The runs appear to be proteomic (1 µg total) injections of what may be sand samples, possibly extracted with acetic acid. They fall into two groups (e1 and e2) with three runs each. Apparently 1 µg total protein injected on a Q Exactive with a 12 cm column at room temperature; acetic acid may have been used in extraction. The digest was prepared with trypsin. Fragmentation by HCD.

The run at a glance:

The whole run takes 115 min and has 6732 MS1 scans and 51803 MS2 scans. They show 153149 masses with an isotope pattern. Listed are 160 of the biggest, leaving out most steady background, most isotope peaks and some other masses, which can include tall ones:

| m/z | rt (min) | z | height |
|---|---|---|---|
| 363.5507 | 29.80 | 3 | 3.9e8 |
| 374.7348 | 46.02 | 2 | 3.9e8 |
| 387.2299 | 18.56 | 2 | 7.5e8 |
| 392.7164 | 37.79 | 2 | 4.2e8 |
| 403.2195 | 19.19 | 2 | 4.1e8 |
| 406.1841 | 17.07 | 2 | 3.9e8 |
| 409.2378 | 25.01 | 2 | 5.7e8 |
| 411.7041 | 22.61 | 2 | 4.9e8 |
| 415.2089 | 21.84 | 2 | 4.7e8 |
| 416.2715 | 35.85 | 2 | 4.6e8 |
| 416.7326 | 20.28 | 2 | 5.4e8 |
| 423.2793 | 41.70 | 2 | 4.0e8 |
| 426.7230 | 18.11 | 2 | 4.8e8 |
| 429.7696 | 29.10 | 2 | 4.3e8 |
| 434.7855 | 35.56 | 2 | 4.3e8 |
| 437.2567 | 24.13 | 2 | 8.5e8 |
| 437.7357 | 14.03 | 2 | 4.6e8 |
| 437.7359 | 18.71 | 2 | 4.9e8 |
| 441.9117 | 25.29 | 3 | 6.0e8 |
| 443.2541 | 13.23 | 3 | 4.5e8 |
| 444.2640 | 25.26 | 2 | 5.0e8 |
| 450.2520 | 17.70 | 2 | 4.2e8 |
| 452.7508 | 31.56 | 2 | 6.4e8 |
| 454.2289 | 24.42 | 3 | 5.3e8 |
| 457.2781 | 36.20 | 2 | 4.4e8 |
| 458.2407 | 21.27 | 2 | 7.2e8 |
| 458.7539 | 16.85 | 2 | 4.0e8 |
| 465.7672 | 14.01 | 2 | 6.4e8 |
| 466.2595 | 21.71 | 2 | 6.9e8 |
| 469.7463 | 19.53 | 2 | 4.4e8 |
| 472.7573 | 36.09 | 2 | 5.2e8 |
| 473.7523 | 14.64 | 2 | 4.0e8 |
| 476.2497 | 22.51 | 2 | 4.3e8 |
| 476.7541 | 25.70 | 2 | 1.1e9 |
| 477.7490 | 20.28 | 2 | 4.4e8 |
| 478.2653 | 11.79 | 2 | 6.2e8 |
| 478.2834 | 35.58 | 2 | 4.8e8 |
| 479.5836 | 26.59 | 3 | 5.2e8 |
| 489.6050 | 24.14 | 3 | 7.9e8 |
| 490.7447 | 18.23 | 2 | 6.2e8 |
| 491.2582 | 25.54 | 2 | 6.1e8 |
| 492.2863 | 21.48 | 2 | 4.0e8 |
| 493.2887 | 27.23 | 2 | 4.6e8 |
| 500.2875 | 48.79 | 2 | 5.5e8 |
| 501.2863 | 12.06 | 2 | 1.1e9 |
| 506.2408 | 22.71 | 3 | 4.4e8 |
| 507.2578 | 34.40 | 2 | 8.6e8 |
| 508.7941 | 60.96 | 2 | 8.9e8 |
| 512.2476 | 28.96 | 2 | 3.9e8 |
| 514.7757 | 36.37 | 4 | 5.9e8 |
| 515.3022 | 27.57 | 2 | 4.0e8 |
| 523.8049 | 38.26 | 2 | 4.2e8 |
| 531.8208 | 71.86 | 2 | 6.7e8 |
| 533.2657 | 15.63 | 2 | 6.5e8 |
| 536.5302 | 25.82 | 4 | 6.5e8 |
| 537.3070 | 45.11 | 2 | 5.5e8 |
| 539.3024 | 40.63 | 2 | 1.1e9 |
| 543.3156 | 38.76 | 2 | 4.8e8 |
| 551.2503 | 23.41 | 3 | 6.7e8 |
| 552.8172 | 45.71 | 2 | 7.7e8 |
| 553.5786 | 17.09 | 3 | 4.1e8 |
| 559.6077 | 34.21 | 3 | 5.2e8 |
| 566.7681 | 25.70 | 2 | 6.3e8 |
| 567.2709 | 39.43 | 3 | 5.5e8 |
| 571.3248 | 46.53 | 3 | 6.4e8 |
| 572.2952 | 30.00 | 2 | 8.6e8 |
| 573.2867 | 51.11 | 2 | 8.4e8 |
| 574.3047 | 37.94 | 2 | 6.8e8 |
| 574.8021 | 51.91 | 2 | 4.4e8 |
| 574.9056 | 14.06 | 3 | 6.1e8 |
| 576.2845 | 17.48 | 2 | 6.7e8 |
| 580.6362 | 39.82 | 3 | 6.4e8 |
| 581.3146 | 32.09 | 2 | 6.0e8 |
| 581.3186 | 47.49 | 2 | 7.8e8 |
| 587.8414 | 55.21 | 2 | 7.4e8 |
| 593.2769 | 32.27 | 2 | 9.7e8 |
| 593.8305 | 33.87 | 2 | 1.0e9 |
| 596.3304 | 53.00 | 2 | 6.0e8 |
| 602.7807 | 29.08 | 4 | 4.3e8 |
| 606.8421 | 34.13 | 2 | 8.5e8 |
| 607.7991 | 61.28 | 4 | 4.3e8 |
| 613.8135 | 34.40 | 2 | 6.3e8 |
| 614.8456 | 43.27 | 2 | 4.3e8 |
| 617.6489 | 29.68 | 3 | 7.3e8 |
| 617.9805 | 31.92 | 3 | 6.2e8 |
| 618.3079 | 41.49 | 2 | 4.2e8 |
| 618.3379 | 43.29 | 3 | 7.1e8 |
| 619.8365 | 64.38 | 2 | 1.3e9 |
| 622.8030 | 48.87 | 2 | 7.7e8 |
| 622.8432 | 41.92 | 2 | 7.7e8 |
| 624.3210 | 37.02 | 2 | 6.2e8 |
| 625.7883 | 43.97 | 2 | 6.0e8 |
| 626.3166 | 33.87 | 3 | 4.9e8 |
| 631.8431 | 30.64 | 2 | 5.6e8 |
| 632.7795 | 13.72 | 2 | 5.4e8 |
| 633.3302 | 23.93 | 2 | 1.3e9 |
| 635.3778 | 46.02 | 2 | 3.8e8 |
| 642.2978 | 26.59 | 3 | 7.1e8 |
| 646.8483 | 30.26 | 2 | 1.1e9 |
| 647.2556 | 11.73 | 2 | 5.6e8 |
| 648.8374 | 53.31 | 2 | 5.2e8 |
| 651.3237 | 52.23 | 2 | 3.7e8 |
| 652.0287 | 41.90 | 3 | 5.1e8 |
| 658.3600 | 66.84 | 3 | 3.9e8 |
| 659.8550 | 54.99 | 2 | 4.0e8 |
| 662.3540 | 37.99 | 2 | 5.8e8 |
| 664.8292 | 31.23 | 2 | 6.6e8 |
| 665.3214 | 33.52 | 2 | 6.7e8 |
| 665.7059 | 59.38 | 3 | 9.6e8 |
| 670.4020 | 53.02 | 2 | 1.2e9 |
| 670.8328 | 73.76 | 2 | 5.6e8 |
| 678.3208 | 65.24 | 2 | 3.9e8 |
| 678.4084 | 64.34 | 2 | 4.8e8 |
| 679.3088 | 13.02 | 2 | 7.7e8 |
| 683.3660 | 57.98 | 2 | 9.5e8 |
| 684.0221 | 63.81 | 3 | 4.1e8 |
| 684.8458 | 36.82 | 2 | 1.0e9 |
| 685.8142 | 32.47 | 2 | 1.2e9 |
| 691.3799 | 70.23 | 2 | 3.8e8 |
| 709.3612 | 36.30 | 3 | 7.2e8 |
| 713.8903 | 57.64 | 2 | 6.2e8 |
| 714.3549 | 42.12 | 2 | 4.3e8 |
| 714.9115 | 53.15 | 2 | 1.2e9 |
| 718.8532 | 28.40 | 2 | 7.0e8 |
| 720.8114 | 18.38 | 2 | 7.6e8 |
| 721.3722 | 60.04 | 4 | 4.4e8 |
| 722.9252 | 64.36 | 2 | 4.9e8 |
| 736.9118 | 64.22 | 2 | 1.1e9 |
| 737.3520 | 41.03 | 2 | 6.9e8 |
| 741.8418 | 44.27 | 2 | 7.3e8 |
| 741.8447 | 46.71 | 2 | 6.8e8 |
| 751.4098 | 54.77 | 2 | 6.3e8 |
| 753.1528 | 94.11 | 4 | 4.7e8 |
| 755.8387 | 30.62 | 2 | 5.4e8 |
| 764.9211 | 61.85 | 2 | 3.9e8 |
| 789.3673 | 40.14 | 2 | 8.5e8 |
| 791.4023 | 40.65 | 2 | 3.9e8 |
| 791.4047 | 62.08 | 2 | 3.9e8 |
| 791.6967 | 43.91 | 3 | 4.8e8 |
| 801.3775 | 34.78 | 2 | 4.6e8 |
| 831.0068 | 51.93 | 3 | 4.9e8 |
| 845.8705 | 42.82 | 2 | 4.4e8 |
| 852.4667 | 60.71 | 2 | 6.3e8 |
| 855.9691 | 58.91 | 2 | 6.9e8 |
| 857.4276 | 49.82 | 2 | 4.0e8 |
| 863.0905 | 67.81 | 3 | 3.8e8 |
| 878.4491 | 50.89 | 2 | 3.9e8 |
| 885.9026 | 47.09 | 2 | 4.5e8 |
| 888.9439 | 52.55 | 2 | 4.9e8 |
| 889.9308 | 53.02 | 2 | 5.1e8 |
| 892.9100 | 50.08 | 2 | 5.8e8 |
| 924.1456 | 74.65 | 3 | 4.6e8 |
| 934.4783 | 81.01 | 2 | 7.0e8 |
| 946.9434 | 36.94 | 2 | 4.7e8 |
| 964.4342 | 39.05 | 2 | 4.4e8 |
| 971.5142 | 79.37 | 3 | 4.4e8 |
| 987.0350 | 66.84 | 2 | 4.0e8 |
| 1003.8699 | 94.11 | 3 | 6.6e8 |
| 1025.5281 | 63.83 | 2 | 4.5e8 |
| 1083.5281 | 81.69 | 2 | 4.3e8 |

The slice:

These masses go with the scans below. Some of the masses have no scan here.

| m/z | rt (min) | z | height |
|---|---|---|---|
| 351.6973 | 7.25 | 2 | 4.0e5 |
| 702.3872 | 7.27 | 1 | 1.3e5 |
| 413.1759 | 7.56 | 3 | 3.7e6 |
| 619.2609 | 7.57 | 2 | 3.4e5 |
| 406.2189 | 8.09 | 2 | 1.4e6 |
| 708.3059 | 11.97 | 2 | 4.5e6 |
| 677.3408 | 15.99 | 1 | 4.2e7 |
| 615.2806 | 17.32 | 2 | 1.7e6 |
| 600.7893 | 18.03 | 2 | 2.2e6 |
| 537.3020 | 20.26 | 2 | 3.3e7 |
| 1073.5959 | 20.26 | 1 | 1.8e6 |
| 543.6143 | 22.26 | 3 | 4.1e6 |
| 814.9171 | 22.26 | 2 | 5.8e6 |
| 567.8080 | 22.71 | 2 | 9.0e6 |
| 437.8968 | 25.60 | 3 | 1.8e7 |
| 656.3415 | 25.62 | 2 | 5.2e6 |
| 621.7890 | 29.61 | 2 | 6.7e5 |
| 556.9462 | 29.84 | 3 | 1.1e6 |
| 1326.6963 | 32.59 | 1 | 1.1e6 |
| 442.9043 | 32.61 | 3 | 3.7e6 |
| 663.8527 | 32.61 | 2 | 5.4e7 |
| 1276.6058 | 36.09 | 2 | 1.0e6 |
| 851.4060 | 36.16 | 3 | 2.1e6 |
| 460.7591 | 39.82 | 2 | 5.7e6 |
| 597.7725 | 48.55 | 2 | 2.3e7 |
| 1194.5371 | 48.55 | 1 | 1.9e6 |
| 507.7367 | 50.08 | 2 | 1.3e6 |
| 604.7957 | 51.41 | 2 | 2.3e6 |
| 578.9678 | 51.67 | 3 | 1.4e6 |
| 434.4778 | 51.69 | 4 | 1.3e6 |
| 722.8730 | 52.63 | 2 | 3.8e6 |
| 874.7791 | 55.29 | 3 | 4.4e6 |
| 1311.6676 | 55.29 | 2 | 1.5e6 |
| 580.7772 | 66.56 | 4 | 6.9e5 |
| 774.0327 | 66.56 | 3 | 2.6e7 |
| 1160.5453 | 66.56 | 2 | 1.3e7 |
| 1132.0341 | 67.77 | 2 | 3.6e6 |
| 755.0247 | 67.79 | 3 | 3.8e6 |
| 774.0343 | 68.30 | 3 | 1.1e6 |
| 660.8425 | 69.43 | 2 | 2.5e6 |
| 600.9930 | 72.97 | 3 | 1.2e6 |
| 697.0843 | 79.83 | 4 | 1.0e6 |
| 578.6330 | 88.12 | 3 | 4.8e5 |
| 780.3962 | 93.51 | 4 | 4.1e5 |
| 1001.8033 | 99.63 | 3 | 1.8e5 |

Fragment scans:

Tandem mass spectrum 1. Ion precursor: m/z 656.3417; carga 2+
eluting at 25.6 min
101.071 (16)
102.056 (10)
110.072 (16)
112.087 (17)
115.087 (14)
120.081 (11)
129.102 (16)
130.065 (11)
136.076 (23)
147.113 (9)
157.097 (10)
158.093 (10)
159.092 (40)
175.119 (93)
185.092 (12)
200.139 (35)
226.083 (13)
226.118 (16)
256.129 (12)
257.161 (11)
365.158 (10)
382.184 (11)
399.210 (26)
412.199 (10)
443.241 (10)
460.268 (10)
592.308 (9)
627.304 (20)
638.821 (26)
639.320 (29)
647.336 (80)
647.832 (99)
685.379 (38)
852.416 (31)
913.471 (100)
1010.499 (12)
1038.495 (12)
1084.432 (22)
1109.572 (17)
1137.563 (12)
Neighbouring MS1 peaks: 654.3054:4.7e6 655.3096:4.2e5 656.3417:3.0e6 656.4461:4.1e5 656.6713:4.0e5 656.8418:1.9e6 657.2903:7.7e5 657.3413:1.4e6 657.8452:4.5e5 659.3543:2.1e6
Top hit: QNRPMPQWVR (0.99)
Matched peaks:
a1 101.071
imm R-NH3 112.087
y1-NH3 158.093
imm W 159.092
y1 175.119
b2-NH3 226.083
int PQ 226.118
y2-NH3 257.161
b3-NH3 382.184
b3 399.210
int PQW 412.199
y3-NH3 443.241
y3 460.268
y9²⁺ 592.308
b5 627.304
precursor-H2O²⁺ 647.336
precursor-NH3²⁺ 647.832
y5 685.379
b7 852.416
y7 913.471
a8 1010.499
b8 1038.495
a9 1109.572
b9 1137.563

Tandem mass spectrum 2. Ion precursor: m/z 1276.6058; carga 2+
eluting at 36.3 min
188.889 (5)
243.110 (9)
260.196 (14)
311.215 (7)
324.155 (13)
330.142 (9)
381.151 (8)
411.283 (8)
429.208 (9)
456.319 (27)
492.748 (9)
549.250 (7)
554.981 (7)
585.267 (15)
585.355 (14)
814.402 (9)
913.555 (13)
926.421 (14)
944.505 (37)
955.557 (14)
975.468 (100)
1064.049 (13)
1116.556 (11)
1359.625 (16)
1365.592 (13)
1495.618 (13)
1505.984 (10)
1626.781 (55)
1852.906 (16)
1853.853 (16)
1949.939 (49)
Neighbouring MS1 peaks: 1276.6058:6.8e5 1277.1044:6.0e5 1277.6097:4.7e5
Top hit: VSNQSSPPEPAVNESEEADEPVLK (0.90)
Matched peaks:
int NQ 243.110
y2 260.196
int PPE 324.155
int SNQ 330.142
b4 429.208
y4 456.319
b6-H2O 585.267
y5 585.355
b9 926.421
y18²⁺ 975.468
y12 1359.625
y15 1626.781
y18 1949.939

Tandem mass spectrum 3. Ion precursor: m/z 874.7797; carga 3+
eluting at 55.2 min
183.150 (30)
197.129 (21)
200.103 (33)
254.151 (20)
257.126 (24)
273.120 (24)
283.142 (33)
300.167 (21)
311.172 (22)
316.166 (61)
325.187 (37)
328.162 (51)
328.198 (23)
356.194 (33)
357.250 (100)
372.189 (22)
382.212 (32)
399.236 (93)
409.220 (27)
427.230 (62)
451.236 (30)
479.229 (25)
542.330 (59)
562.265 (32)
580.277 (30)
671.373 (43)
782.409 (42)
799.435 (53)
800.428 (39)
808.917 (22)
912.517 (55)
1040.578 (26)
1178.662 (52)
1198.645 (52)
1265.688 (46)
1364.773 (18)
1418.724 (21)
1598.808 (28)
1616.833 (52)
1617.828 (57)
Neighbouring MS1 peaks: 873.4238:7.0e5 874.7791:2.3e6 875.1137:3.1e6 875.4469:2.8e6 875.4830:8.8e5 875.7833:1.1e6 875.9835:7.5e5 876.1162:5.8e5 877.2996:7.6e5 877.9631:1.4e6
Top hit: AAGAGVPAFYTPTGYGTQIQEGGAPIK (0.90)
Matched peaks:
int VP 197.129
b3 200.103
int GVP 254.151
int AGAG 257.126
int GGAP 283.142
a5 300.167
int PAF 316.166
int AGVP 325.187
b5 328.162
y3 357.250
a6 399.236
b6-H2O 409.220
b6 427.230
int PAFY 479.229
y6 542.330
int PAFYT 580.277
y7 671.373
y8-NH3 782.409
y8 799.435
y16²⁺ 808.917
y9 912.517
y10 1040.578
y12 1198.645
y14 1418.724
y16-H2O 1598.808
y16 1616.833
y16 isotope 1617.828

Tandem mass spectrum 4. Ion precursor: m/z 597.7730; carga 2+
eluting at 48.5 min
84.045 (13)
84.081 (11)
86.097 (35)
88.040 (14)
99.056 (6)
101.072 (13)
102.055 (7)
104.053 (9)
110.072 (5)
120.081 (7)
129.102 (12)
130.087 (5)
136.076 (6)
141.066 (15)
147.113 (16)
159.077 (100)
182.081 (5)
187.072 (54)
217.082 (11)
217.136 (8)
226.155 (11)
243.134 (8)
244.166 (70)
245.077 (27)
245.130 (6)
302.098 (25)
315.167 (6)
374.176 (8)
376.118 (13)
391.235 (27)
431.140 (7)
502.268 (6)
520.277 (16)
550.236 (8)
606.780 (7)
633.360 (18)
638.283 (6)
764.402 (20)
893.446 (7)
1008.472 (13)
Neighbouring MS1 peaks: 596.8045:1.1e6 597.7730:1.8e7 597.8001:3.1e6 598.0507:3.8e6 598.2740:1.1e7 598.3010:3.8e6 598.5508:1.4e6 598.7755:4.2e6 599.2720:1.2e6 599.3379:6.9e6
Top hit: DADEMIEFPK (0.99)
Matched peaks:
imm E-H2O 84.045
imm K-NH3 84.081
imm L/I 86.097
a1 88.040
imm E 102.055
imm M 104.053
imm F 120.081
y1-H2O 129.102
y1-NH3 130.087
y1 147.113
a2 159.077
b2 187.072
int DE-CO 217.082
int MI-CO 217.136
y2-H2O 226.155
int IE 243.134
y2 244.166
int DE 245.077
int MI 245.130
b3 302.098
int EMI 374.176
int DEM 376.118
y3 391.235
b4 431.140
y4-H2O 502.268
y4 520.277
y5 633.360
y6 764.402
y7 893.446
y8 1008.472

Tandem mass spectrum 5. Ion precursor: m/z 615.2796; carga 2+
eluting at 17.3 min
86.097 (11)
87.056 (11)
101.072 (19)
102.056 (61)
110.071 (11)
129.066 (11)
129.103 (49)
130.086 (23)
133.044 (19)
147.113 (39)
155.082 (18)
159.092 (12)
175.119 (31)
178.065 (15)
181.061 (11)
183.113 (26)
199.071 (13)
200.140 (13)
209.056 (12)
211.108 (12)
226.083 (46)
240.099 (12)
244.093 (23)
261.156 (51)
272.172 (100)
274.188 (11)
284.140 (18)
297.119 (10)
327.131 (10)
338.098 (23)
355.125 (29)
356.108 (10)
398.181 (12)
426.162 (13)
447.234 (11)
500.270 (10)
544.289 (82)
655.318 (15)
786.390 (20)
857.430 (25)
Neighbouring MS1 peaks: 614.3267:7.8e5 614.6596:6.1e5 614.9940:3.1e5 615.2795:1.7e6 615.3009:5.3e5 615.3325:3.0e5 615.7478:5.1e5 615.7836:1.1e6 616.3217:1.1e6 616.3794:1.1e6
Top hit: no confident match

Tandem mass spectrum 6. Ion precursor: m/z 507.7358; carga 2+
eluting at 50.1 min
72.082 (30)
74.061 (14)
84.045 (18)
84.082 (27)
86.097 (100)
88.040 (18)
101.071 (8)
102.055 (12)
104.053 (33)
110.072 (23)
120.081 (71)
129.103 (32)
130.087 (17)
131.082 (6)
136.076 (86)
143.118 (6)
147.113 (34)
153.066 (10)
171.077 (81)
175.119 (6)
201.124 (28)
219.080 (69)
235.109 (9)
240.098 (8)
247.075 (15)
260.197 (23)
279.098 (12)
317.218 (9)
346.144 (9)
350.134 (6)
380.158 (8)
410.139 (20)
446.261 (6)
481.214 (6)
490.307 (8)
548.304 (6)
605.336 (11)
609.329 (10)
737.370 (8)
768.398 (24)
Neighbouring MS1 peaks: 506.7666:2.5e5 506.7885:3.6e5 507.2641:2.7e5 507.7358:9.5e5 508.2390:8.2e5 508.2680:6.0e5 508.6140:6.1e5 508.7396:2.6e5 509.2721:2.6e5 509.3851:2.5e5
Top hit: DMYDMVLK (0.99)
Matched peaks:
imm V 72.082
imm K-NH3 84.082
imm L/I 86.097
a1 88.040
imm M 104.053
y1-H2O 129.103
y1-NH3 130.087
imm Y 136.076
y1 147.113
a2 219.080
b2 247.075
y2 260.197
int YD 279.098
int DMV 346.144
b3 410.139
y4 490.307
y5 605.336
y6 768.398

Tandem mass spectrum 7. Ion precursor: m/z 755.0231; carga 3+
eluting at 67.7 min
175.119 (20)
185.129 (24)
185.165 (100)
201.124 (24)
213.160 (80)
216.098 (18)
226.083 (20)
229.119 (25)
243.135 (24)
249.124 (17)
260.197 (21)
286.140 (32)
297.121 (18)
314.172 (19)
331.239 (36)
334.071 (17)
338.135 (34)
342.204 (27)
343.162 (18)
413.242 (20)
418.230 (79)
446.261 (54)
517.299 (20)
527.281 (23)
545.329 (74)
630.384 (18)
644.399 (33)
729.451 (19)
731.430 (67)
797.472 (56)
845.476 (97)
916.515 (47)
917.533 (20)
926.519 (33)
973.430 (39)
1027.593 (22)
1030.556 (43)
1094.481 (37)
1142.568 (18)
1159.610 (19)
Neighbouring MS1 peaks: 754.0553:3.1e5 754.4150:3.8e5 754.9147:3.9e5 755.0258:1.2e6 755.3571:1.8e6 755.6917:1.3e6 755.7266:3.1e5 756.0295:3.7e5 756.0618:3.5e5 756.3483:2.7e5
Top hit: VLEAGGLDCDMENANSVVDALK (0.99)
Matched peaks:
int AL 185.129
a2 185.165
int LD-CO 201.124
b2 213.160
int LD 229.119
int LE 243.135
y2 260.197
int GLD 286.140
int LEA 314.172
y3 331.239
int DCD 334.071
b3 342.204
int GGLD 343.162
b4 413.242
y4 446.261
b6 527.281
y5 545.329
y6 644.399
y7 731.430
y8 845.476
y9 916.515
b10 973.430
y10 1030.556
y11-NH3 1142.568
y11 1159.610

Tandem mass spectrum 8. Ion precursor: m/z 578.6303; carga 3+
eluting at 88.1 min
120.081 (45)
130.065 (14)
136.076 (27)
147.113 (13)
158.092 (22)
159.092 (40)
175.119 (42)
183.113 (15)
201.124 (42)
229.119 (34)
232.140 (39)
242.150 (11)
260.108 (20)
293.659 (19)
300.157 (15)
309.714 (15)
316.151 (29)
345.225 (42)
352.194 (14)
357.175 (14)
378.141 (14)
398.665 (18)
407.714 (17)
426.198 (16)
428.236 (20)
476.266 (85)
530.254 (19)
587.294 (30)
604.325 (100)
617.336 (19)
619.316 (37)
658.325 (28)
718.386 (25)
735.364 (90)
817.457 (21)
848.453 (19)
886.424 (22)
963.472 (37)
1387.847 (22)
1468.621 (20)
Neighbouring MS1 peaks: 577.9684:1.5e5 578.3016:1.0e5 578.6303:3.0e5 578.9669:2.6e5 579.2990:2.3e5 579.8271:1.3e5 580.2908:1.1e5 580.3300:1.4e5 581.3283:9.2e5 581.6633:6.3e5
Top hit: WTELGALDIMQMLGR (0.99)
Matched peaks:
y1-NH3 158.092
imm W 159.092
y1 175.119
int LD-CO 201.124
int LD 229.119
y2 232.140
int LGA 242.150
int MQ 260.108
int ELG 300.157
y3 345.225
int GALD 357.175
y4 476.266
b4 530.254
b5 587.294
y5 604.325
b6 658.325
y6 735.364
y7 848.453
b8 886.424
y8 963.472

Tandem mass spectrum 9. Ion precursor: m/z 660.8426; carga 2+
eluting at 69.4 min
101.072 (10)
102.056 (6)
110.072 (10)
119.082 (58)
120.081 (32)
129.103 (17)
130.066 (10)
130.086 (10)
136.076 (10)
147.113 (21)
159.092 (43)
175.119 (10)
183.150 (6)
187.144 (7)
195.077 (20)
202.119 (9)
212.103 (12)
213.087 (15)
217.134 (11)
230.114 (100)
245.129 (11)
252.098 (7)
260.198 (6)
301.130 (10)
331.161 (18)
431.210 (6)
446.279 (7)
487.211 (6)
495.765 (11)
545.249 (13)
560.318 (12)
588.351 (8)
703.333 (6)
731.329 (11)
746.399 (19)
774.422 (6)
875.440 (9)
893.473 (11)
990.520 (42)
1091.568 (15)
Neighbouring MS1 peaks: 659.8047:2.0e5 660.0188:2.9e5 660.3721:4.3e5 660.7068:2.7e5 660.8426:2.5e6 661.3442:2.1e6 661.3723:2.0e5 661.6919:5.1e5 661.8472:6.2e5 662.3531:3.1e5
Top hit: TQTPFWNWLK (0.99)
Matched peaks:
imm Q 101.072
imm F 120.081
y1-H2O 129.103
y1-NH3 130.086
y1 147.113
imm W 159.092
a2 202.119
b2-H2O 212.103
b2-NH3 213.087
int PF-CO 217.134
b2 230.114
int PF 245.129
y2 260.198
int WN 301.130
b3 331.161
int PFW 431.210
y3 446.279
int WNW 487.211
y7²⁺ 495.765
int PFWN 545.249
y4 560.318
int PFWNW 731.329
y5 746.399
y6 893.473
y7 990.520
y8 1091.568

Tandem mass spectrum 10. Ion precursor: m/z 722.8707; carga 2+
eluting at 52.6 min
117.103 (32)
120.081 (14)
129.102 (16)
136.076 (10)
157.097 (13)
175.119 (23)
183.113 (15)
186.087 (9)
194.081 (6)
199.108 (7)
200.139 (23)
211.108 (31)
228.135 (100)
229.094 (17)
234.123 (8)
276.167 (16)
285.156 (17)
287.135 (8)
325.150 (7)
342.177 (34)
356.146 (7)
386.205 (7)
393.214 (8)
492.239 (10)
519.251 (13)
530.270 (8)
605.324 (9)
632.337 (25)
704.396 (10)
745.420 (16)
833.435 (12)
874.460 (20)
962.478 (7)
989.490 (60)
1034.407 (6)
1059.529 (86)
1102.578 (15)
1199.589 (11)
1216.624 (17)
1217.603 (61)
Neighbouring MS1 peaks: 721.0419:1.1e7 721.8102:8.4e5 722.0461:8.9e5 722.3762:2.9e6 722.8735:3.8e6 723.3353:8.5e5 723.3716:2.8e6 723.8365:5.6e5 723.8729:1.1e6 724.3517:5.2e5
Top hit: VQGTPEEVLWMR (0.99)
Matched peaks:
y1 175.119
int QG 186.087
int TP 199.108
a2 200.139
b2-NH3 211.108
b2 228.135
b3 285.156
int QGT 287.135
int PEE 356.146
b4 386.205
y3 492.239
y8²⁺ 530.270
y4 605.324
y5 704.396
y6 833.435
y7 962.478
y8 1059.529
y10-H2O 1199.589
y10 1217.603

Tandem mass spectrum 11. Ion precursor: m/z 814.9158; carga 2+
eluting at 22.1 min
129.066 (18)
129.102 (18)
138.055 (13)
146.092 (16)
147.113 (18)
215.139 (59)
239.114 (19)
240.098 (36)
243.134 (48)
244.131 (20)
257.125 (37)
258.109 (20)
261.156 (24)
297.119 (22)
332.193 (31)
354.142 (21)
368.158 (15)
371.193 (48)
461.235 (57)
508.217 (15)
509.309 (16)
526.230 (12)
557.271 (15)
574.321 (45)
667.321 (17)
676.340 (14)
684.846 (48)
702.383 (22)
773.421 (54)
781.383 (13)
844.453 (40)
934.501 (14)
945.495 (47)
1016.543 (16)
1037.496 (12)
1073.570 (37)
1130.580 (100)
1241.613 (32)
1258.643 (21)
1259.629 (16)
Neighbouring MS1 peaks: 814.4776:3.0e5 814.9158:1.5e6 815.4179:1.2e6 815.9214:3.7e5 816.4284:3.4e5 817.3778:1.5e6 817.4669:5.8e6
Top hit: LEQQGGATAAQLEANK (0.99)
Matched peaks:
int GA 129.066
y1-H2O 129.102
y1 147.113
a2 215.139
int EQ-H2O 240.098
b2 243.134
y2-NH3 244.131
int QQ 257.125
int EQ 258.109
y2 261.156
y3 332.193
b3 371.193
y4 461.235
y5 574.321
y14-H2O²⁺ 684.846
y6 702.383
y7 773.421
y8 844.453
y9 945.495
y10 1016.543
b11-H2O 1037.496
y11 1073.570
y12 1130.580
y13-NH3 1241.613
y13 1258.643

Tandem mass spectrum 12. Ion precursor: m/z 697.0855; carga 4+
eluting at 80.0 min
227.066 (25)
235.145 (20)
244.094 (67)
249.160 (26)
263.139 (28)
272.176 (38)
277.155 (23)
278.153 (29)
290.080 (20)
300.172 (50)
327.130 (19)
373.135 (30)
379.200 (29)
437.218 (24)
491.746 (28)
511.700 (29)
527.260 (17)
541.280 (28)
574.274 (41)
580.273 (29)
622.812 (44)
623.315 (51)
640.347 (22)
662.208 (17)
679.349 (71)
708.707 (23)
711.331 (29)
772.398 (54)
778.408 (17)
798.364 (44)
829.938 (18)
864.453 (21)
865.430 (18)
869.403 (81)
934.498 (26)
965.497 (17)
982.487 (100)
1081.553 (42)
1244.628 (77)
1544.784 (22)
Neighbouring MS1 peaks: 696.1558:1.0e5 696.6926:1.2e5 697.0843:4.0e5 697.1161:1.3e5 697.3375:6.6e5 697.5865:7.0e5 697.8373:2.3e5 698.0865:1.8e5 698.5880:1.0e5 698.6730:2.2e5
Top hit: DQEC[+57.0215]EPPTTALWLYVLASHHFDR (0.99)
Matched peaks:
b2-NH3 227.066
int YV-CO 235.145
b2 244.094
int LY-CO 249.160
int YV 263.139
int LW-CO 272.176
int LY 277.155
int EC[+57.0215] 290.080
int LW 300.172
b3 373.135
y3 437.218
y8²⁺ 491.746
y9²⁺ 541.280
y4 574.274
y10²⁺ 622.812
y10²⁺ isotope 623.315
b5 662.208
y11²⁺ 679.349
y18³⁺ 708.707
y5 711.331
y12²⁺ 772.398
y6 798.364
y14²⁺ 864.453
y7 869.403
y16²⁺ 965.497
y8 982.487
y9 1081.553
y10 1244.628

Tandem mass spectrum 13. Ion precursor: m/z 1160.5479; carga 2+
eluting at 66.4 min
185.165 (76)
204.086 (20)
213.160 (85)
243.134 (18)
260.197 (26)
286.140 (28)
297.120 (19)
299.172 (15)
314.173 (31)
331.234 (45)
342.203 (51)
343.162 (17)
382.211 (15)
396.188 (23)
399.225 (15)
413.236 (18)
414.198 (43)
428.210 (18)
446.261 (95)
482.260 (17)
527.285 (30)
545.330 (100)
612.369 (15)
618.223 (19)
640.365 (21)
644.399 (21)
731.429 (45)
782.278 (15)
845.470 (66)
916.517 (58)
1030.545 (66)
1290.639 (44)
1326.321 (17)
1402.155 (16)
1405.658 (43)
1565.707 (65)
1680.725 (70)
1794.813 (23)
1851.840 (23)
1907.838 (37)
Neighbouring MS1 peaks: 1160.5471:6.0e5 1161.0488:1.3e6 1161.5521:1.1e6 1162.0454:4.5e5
Relative to scan 7, this peptide measures about 57.03 Da heavier. Shared peaks include that scan's y3, y4, y5, y6, y7, y8, y9 and y10.
Top hit: VLEAGGLDC[+57.0215]DMENANSVVDALK (0.99)
Matched peaks:
a2 185.165
b2 213.160
int LE 243.134
y2 260.197
int GLD 286.140
int AGGL 299.172
int LEA 314.173
y3 331.234
b3 342.203
int GGLD 343.162
int VDAL 399.225
b4 413.236
y4 446.261
b6 527.285
y5 545.330
a7 612.369
b7 640.365
y6 644.399
y7 731.429
y8 845.470
y9 916.517
y10 1030.545
y12 1290.639
y13 1405.658
y14 1565.707
y15 1680.725
y18 1907.838

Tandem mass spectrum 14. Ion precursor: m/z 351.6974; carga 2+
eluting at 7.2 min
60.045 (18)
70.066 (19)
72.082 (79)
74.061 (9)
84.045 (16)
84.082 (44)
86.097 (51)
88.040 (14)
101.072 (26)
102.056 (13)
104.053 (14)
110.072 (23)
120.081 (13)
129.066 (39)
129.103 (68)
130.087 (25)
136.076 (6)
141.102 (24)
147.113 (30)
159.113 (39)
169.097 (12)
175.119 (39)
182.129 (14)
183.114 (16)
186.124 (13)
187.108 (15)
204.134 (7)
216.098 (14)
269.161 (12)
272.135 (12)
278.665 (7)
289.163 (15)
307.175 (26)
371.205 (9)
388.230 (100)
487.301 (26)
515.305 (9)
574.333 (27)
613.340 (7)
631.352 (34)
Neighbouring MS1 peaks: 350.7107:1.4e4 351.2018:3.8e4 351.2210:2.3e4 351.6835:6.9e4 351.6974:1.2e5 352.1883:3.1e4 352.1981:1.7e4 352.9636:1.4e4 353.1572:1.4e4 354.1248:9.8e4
Top hit: AGSVVNR (0.90)
Matched peaks:
imm S 60.045
imm V 72.082
a2 101.072
b2 129.066
int SV-CO 159.113
int SV-H2O 169.097
y1 175.119
int SV 187.108
b3 216.098
y2-NH3 272.135
y5-H2O²⁺ 278.665
y2 289.163
y6-H2O²⁺ 307.175
y3-NH3 371.205
y3 388.230
y4 487.301
y5 574.333
y6-H2O 613.340
y6 631.352

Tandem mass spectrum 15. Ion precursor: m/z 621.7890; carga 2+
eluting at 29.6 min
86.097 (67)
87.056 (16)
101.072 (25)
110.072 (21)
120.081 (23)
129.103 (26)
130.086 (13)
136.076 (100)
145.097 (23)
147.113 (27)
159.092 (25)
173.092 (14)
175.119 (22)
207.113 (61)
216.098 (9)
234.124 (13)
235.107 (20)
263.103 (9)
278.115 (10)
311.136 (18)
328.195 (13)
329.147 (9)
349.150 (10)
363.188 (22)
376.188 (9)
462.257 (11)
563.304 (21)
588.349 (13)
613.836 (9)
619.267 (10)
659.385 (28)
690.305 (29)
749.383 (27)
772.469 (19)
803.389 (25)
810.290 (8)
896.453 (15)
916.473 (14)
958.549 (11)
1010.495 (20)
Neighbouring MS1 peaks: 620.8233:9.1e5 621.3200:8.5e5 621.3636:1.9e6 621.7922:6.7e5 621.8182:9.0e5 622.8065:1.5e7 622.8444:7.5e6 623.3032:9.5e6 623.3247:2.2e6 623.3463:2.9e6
Top hit: TADEYINSMAK (0.60) / another sequence or form (0.40)
Matched peaks:
imm L/I 86.097
imm N 87.056
y1-H2O 129.103
y1-NH3 130.086
imm Y 136.076
a2 145.097
y1 147.113
b2 173.092

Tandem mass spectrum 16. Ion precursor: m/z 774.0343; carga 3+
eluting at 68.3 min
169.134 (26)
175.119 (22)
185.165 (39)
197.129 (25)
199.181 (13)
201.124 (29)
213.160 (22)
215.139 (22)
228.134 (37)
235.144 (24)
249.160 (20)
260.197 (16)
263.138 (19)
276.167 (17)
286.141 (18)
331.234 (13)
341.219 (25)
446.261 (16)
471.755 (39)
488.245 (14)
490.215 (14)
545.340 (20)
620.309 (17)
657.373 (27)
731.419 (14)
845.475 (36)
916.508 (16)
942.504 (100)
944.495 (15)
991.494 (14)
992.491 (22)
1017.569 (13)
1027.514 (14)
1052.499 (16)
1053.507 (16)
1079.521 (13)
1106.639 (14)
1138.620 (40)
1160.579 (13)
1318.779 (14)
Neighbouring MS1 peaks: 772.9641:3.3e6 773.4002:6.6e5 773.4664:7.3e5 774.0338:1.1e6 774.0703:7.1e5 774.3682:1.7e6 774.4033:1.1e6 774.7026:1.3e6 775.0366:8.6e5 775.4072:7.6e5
Same neutral mass as scan 13, in a different charge state, but 2 min later. Recurring here: that scan's b2, y2, y3, y4, y8 and y9.
Top hit: VLEAGGLDC[+57.0215]DMENANSVVDALK (0.90)
Matched peaks:
a2 185.165
b2 213.160
int GGL 228.134
y2 260.197
int GLD 286.141
y3 331.234
y4 446.261
y8 845.475
y9 916.508

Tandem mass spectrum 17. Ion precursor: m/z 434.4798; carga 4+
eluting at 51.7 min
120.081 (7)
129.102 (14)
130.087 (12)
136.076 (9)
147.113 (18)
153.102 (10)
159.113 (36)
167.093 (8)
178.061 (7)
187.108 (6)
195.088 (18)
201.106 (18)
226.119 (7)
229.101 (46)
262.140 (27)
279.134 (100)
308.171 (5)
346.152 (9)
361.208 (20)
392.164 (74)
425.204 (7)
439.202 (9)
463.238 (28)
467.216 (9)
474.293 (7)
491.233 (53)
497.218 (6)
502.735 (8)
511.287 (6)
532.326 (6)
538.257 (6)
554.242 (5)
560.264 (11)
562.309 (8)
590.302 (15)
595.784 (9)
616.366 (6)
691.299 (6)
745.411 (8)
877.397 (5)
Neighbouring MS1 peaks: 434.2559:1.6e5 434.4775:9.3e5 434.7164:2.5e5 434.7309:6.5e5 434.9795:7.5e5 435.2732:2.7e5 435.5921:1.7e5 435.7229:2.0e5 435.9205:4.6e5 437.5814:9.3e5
Top hit: SVGHIMDHLEAAIVDK (0.99)
Matched peaks:
y1-H2O 129.102
y1-NH3 130.087
y1 147.113
a2 159.113
b2 187.108
b3-H2O 226.119
y2 262.140
int GHI 308.171
y3 361.208
b8²⁺ 439.202
y4 474.293
int HIMD 497.218
b10²⁺ 560.264
b11²⁺ 595.784
y6 616.366
y7 745.411
b8 877.397

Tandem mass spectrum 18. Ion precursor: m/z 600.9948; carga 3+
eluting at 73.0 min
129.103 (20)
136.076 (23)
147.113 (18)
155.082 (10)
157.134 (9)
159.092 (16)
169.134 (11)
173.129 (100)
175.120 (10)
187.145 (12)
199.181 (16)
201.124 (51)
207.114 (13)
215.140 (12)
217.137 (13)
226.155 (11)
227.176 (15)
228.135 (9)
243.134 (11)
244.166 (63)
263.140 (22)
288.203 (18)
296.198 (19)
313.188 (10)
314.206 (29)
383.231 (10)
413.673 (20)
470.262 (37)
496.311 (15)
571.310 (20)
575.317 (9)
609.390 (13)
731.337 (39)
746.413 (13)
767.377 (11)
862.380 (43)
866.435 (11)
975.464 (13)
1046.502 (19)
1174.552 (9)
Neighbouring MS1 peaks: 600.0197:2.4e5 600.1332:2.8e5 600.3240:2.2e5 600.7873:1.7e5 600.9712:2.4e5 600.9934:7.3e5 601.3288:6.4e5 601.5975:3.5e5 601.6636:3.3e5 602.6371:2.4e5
Top hit: TVLLSIQALMC[+57.0215]TPEPK (0.99)
Matched peaks:
y1-H2O 129.103
y1 147.113
a2 173.129
int LL-CO 199.181
b2 201.124
y2-H2O 226.155
int LL 227.176
y2 244.166
b3-H2O 296.198
int IQA 313.188
b3 314.206
y4 470.262
b5-H2O 496.311
y5 571.310
b6-H2O 609.390
y6 731.337
y7 862.380
y8 975.464
y9 1046.502
y10 1174.552

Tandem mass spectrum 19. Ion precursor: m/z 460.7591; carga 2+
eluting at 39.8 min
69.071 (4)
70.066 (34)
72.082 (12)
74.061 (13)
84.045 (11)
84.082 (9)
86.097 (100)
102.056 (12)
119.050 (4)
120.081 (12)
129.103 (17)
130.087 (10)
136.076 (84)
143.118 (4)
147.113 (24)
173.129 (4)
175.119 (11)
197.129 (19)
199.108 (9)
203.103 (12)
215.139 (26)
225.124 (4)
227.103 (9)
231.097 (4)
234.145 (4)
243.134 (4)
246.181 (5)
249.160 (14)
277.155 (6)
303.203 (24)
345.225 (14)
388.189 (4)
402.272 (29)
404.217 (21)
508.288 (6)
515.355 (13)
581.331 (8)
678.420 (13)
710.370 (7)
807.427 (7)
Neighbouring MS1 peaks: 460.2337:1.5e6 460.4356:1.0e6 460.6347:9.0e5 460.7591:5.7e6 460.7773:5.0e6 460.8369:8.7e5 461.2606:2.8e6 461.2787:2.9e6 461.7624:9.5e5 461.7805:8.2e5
Top hit: IPEFSLSK (0.99)
Matched peaks:
imm P 70.066
imm E-H2O 84.045
imm K-NH3 84.082
imm L/I 86.097
imm E 102.056
imm F 120.081
y1-H2O 129.103
y1-NH3 130.087
y1 147.113
y2 234.145
y7²⁺ 404.217
y5 581.331
y6 710.370
y7 807.427
Likely interfering peptide: ELYIVGVK (2+), giving b2 243.134, y2 246.181, y3 303.203, y4 402.272, y5 515.355, y6 678.420

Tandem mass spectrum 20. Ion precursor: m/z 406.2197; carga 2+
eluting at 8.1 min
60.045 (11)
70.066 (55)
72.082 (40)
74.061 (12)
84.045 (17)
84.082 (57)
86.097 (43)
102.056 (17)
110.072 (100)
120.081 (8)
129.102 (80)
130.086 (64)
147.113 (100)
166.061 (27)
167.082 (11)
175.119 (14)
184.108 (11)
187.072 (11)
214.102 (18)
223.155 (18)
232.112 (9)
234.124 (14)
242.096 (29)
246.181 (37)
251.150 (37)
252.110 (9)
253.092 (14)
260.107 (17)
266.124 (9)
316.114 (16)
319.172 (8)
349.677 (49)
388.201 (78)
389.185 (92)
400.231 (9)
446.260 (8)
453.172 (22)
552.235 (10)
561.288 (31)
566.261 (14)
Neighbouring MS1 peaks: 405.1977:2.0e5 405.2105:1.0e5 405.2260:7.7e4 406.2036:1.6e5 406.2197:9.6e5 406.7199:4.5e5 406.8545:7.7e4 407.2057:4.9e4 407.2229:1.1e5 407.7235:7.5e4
Top hit: LHDAEVK (0.98)
Matched peaks:
imm V 72.082
imm E-H2O 84.045
imm K-NH3 84.082
imm L/I 86.097
imm E 102.056
imm H 110.072
y1-H2O 129.102
y1-NH3 130.086
y1 147.113
int DA 187.072
a2 223.155
y2 246.181
b2 251.150
int HD 253.092
int DAE 316.114
y6²⁺ 349.677
y4 446.260
int HDAE 453.172
y5 561.288
b5 566.261

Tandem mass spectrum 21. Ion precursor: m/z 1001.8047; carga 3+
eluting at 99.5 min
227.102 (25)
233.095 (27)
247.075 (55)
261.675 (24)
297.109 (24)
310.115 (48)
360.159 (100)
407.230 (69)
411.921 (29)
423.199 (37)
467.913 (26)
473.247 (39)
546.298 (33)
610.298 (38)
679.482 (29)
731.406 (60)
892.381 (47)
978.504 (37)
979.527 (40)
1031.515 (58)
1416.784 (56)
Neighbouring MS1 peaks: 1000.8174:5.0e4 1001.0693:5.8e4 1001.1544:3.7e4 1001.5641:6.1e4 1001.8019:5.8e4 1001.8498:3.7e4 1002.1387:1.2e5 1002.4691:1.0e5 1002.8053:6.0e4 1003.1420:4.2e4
Top hit: N[+0.9840]HGIPEENIITMMYDDVANNPLNPYK (0.55) / another sequence or form (0.45)
Matched peaks:
b3 310.115
y3 407.230
b4 423.199
b11²⁺ 610.298
y6 731.406
b8 892.381

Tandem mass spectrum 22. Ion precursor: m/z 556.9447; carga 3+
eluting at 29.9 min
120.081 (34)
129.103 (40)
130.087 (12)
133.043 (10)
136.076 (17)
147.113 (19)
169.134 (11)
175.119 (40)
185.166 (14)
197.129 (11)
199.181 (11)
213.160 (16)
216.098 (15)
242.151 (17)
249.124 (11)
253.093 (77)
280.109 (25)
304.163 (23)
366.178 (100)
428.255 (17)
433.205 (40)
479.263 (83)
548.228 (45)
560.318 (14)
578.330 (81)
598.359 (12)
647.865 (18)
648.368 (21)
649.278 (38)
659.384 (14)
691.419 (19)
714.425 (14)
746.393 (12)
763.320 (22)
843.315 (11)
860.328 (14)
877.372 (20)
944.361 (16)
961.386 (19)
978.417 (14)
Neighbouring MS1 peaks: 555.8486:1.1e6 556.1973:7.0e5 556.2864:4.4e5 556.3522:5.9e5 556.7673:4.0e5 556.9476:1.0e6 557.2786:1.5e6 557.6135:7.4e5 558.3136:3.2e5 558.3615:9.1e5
Top hit: DHLIVITNNTDEER (0.99)
Matched peaks:
y1 175.119
int IV-CO 185.166
int IV 213.160
int TN 216.098
b2 253.093
y2 304.163
b3 366.178
y3 433.205
b4 479.263
y4 548.228
b5-H2O 560.318
b5 578.330
y5 649.278
b6 691.419
y6 763.320
y7 877.372
y8-NH3 961.386
y8 978.417

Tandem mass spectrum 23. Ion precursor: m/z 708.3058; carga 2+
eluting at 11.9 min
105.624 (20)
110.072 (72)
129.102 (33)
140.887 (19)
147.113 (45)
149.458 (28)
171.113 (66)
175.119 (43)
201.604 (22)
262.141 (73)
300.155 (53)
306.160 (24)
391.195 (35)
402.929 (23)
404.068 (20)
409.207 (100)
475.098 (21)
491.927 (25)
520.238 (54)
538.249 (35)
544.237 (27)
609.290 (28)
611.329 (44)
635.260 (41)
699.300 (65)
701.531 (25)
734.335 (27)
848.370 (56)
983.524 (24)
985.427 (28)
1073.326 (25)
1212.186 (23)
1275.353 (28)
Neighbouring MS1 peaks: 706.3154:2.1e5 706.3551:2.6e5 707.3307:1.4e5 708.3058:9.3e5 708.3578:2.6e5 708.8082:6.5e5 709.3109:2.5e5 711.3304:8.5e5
Top hit: EEATHNVDESER (0.99)
Matched peaks:
imm H 110.072
y1 175.119
y3 391.195
y4 520.238
y5 635.260
precursor-H2O²⁺ 699.300
y6 734.335
y7 848.370
y8 985.427

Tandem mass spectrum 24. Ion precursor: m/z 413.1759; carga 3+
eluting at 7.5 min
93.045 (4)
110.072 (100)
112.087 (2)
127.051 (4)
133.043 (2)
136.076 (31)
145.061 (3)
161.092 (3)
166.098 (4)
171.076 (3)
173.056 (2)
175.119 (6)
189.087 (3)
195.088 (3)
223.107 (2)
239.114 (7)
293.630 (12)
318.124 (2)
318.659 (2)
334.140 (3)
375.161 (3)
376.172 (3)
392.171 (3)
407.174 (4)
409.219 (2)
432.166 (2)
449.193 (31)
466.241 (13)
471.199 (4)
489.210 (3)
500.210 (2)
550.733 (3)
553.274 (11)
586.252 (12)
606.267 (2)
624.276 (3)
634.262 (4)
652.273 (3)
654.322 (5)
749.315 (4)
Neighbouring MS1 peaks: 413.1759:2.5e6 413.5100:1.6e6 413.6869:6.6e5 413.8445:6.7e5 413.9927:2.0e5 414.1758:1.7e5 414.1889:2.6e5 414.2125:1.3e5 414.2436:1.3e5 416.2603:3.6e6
Top hit: HTSYYHGGC[+57.0215]R (0.90)
Matched peaks:
imm H 110.072
imm R-NH3 112.087
imm C(cam) 133.043
imm Y 136.076
int TS-CO 161.092
int TS-H2O 171.076
y1 175.119
int TS 189.087
int HG 195.088
b2 239.114
y5²⁺ 293.630
y2-NH3 318.124
y6²⁺ 375.161
y3 392.171
precursor-H2O³⁺ 407.174
y4-NH3 432.166
y4 449.193
b4-H2O 471.199
b4 489.210
y8²⁺ 500.210
y9²⁺ 550.733
y5 586.252
a5 624.276
b5-H2O 634.262
b5 652.273
y6 749.315
Likely interfering peptide: GDTSGAYR (2+), giving b2 173.056, y3 409.219, y4 466.241, y5 553.274, y6 654.322

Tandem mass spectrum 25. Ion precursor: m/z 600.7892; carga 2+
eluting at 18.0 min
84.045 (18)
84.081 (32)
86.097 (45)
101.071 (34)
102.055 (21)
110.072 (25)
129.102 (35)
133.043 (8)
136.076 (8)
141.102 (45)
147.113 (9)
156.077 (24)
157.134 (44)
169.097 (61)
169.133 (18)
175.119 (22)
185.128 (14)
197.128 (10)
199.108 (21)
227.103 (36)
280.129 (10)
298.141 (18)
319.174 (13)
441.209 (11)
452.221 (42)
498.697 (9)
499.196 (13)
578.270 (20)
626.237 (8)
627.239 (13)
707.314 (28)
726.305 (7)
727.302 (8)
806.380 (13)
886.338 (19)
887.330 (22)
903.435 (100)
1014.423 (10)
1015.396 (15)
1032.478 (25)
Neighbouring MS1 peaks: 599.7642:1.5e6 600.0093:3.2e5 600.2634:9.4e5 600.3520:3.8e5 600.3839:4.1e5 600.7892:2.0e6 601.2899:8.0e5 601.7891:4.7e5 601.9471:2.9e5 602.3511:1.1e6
Top hit: APEPVEC[+57.0215]VGSR (0.99)
Matched peaks:
imm E-H2O 84.045
imm E 102.055
imm C(cam) 133.043
a2 141.102
b2 169.097
int PV-CO 169.133
y1 175.119
int PV 197.128
int PE-CO 199.108
int PE 227.103
b3-H2O 280.129
b3 298.141
y3 319.174
y8²⁺ 452.221
y5 578.270
y6 707.314
y7 806.380
y8 903.435
y9 1032.478

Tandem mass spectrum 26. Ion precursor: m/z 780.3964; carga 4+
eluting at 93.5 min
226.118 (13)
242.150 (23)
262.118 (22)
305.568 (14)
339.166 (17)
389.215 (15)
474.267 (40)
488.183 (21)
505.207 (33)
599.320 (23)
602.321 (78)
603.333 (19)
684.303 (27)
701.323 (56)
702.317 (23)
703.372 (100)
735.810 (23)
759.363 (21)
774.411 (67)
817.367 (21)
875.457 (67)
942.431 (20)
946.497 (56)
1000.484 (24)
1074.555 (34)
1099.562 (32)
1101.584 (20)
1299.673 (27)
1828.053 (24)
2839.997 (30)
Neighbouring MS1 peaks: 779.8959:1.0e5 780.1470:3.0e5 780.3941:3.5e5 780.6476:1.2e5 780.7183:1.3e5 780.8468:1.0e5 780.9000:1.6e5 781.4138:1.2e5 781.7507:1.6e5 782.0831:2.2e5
Top hit: FNNEPVPGSPFLC[+57.0215]QLVATAQATATGAGLER selected as M+2 (0.90)
Matched peaks:
int QL 242.150
b2 262.118
int PGSP 339.166
y4 474.267
b4-NH3 488.183
b4 505.207
int PGSPFL 599.320
y6 602.321
b6-NH3 684.303
b6 701.323
y7 703.372
y8 774.411
y9 875.457
b9 942.431
y10 946.497
y11 1074.555
y14-H2O 1299.673

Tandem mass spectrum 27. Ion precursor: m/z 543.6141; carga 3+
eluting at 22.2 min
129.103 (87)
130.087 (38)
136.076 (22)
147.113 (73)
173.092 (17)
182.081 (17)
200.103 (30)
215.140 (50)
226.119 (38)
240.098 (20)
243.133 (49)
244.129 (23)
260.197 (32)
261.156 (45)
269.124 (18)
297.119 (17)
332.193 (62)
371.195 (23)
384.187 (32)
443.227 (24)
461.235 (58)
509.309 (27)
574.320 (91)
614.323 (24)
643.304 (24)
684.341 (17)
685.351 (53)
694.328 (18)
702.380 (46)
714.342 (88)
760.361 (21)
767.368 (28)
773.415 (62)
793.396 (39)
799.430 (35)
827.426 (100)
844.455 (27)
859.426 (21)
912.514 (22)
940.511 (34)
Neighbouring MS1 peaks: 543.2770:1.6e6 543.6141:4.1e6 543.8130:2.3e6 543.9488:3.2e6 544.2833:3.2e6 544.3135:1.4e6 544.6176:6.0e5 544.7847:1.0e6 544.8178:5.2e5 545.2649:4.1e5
The same neutral mass as scan 11, at another charge and at about the same time. Recurring here: that scan's y1, y2, y3, y4, y5, y6, y7 and y8.
Top hit: LEQQGGATAAQLEANK (0.99)
Matched peaks:
y1-H2O 129.103
y1-NH3 130.087
y1 147.113
int AT 173.092
int AQ 200.103
a2 215.140
b2 243.133
y2-NH3 244.129
y2 261.156
y3 332.193
b3 371.195
y4-H2O 443.227
y4 461.235
y5 574.320
y6-NH3 685.351
y6 702.380
b8-H2O 767.368
y7 773.415
y8-NH3 827.426
y8 844.455

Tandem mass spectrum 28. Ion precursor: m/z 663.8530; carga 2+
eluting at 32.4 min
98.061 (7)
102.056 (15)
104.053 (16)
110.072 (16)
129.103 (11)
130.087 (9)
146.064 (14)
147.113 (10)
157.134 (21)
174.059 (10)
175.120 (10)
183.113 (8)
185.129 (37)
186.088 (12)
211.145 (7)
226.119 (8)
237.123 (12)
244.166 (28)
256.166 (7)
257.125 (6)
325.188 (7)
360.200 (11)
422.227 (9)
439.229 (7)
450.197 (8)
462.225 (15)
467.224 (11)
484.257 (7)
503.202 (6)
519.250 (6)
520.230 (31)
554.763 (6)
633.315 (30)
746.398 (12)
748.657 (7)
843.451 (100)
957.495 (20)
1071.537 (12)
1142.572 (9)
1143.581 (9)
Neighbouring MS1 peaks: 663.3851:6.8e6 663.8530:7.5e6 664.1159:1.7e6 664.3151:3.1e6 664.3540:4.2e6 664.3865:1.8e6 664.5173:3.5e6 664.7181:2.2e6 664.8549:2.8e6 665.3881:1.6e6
Top hit: LAANNPLLC[+57.0215]GQR (0.99)
Matched peaks:
a2 157.134
y1 175.120
b2 185.129
int AN 186.088
int PL 211.145
b3 256.166
int AAN 257.125
int NPL 325.188
y3 360.200
y7²⁺ 422.227
int NNPL 439.229
b5-NH3 467.224
b5 484.257
y4-NH3 503.202
y4 520.230
y5 633.315
y6 746.398
y7 843.451
y8 957.495
y9 1071.537
y10 1142.572
y10 isotope 1143.581

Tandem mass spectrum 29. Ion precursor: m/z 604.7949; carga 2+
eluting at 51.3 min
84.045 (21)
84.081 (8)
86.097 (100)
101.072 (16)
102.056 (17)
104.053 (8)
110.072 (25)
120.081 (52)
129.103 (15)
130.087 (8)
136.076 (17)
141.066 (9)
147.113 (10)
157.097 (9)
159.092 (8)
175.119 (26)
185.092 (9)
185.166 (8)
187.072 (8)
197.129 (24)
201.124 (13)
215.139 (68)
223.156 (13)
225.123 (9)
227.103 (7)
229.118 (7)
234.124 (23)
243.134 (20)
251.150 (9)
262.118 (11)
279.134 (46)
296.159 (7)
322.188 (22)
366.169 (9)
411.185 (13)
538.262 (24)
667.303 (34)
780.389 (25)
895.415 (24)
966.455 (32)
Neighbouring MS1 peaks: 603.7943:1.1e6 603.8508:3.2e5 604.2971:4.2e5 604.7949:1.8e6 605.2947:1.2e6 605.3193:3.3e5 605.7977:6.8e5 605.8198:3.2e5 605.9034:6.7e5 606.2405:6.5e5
Top hit: ELADLESEFR (0.99)
Matched peaks:
imm E-H2O 84.045
imm L/I 86.097
a1 102.056
imm F 120.081
y1 175.119
int AD 187.072
int DL-CO 201.124
a2 215.139
b2-H2O 225.123
int DL 229.118
b2 243.134
b3-H2O 296.159
y2 322.188
b4-H2O 411.185
y4 538.262
y5 667.303
y6 780.389
y7 895.415
y8 966.455

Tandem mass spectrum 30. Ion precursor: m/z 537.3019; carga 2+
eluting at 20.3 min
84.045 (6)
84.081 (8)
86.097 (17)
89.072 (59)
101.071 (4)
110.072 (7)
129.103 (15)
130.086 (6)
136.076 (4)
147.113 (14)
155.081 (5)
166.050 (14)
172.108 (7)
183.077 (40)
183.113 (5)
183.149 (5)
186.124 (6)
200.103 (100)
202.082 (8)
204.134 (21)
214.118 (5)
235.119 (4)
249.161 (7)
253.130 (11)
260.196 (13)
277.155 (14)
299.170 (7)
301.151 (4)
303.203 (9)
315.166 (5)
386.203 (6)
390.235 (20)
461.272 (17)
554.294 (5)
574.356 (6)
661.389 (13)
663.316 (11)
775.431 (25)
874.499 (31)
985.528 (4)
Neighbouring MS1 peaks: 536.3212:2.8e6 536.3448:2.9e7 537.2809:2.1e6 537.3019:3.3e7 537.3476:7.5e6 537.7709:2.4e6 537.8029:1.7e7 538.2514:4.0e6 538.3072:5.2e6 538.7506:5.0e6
Top hit: AQVNSLASVGK (0.99)
Matched peaks:
imm Q-NH3 84.045
imm K-NH3 84.081
imm L/I 86.097
imm Q 101.071
y1-H2O 129.103
y1-NH3 130.086
y1 147.113
a2 172.108
b2-NH3 183.077
y2-H2O 186.124
b2 200.103
int NS 202.082
y2 204.134
int VN 214.118
b3 299.170
int VNS 301.151
y3 303.203
int NSL 315.166
int NSLA 386.203
y4 390.235
y5 461.272
y6 574.356
y7 661.389
y8 775.431
y9 874.499
y10-NH3 985.528

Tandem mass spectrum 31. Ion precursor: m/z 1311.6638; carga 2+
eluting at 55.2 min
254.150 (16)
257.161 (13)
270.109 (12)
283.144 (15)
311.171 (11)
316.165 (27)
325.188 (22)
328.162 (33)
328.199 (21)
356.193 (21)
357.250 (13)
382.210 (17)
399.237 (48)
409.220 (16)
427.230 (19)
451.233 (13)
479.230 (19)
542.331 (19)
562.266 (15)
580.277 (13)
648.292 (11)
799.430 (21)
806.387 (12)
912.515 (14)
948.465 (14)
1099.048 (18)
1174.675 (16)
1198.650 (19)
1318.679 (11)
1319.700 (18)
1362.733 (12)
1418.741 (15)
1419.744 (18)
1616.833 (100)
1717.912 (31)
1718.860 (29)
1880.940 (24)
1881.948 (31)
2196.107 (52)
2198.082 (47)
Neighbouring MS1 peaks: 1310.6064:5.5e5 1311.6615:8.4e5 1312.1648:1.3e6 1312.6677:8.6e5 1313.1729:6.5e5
Same neutral mass as scan 3, at another charge and at about the same time. Recurring here: scan 3's b6, y3, y6, y8, y9, y12, y14 and y16.
Top hit: AAGAGVPAFYTPTGYGTQIQEGGAPIK (0.90)
Matched peaks:
int GVP 254.150
int PAF 316.165
int AGVP 325.188
b5 328.162
y3 357.250
a6 399.237
b6-H2O 409.220
b6 427.230
int PAFY 479.230
y6 542.331
int PAFYT 580.277
y8 799.430
y9 912.515
y12 1198.650
y14 1418.741
y14 isotope 1419.744
y16 1616.833
y18 1880.940
y18 isotope 1881.948
y21 2196.107

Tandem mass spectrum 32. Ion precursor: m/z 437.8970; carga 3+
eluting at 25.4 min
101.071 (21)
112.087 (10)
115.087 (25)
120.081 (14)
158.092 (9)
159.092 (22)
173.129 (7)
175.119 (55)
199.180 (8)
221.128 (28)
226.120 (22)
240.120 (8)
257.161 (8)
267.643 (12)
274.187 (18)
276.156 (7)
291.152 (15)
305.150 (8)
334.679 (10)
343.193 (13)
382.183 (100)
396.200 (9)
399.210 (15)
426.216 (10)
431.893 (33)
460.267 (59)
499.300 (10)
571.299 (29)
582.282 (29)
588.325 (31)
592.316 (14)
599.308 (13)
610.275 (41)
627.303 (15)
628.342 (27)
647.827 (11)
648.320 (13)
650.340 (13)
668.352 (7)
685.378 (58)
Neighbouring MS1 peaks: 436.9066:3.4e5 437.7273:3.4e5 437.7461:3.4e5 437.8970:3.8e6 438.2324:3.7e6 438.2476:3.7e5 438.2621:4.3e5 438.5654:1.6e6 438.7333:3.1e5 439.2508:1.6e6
The same neutral mass as scan 1, in a different charge state and at about the same time. The peaks in common include that scan's b3, b5, y1, y3, y5 and y9²⁺.
Top hit: QNRPMPQWVR (0.99)
Matched peaks:
a1 101.071
imm R-NH3 112.087
y1-NH3 158.092
imm W 159.092
y1 175.119
int PQ 226.120
b4-NH3²⁺ 240.120
y2-NH3 257.161
y2 274.187
b5-H2O²⁺ 305.150
y5-NH3²⁺ 334.679
y5²⁺ 343.193
b3-NH3 382.183
b3 399.210
precursor-H2O³⁺ 431.893
y3 460.267
y4-NH3 571.299
y4 588.325
y9²⁺ 592.316
a5 599.308
b5-NH3 610.275
b5 627.303
y5-NH3 668.352
y5 685.378

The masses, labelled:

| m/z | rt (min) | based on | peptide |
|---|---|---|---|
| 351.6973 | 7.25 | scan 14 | AGSVVNR |
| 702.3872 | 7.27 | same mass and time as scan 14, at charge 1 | AGSVVNR |
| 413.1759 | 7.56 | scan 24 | HTSYYHGGC[+57.0215]R |
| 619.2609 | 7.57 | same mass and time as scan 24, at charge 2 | HTSYYHGGC[+57.0215]R |
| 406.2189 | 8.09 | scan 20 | LHDAEVK |
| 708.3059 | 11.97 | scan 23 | EEATHNVDESER |
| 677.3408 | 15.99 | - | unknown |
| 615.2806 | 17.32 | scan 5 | unknown |
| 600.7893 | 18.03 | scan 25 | APEPVEC[+57.0215]VGSR |
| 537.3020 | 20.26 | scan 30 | AQVNSLASVGK |
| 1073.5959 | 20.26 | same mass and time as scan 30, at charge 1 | AQVNSLASVGK |
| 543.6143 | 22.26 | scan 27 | LEQQGGATAAQLEANK |
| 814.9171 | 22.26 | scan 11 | LEQQGGATAAQLEANK |
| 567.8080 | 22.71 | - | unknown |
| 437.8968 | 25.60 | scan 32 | QNRPMPQWVR |
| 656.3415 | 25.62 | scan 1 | QNRPMPQWVR |
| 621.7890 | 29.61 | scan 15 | TADEYINSMAK (uncertain) |
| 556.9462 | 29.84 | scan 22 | DHLIVITNNTDEER |
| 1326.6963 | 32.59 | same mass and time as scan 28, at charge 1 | LAANNPLLC[+57.0215]GQR |
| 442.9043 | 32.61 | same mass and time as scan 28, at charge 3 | LAANNPLLC[+57.0215]GQR |
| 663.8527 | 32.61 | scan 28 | LAANNPLLC[+57.0215]GQR |
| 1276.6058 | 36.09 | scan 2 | VSNQSSPPEPAVNESEEADEPVLK |
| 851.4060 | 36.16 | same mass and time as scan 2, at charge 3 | VSNQSSPPEPAVNESEEADEPVLK |
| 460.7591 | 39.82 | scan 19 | IPEFSLSK |
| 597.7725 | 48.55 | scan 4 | DADEMIEFPK |
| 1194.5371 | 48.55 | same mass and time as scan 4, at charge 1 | DADEMIEFPK |
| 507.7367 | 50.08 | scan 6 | DMYDMVLK |
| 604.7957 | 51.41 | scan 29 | ELADLESEFR |
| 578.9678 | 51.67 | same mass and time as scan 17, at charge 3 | SVGHIMDHLEAAIVDK |
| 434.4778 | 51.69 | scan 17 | SVGHIMDHLEAAIVDK |
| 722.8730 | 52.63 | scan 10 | VQGTPEEVLWMR |
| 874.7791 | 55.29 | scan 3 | AAGAGVPAFYTPTGYGTQIQEGGAPIK |
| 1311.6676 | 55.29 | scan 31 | AAGAGVPAFYTPTGYGTQIQEGGAPIK |
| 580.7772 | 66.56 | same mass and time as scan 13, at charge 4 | VLEAGGLDC[+57.0215]DMENANSVVDALK |
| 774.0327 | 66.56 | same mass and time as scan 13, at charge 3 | VLEAGGLDC[+57.0215]DMENANSVVDALK |
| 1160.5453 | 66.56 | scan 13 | VLEAGGLDC[+57.0215]DMENANSVVDALK |
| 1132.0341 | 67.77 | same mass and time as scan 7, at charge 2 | VLEAGGLDCDMENANSVVDALK |
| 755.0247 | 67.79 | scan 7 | VLEAGGLDCDMENANSVVDALK |
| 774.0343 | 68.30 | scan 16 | VLEAGGLDC[+57.0215]DMENANSVVDALK |
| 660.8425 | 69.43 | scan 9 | TQTPFWNWLK |
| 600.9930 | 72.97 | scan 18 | TVLLSIQALMC[+57.0215]TPEPK |
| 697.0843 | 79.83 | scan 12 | DQEC[+57.0215]EPPTTALWLYVLASHHFDR |
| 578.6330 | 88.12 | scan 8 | WTELGALDIMQMLGR |
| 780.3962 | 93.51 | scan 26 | FNNEPVPGSPFLC[+57.0215]QLVATAQATATGAGLER selected as M+2 |
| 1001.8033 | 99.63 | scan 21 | N[+0.9840]HGIPEENIITMMYDDVANNPLNPYK (uncertain) |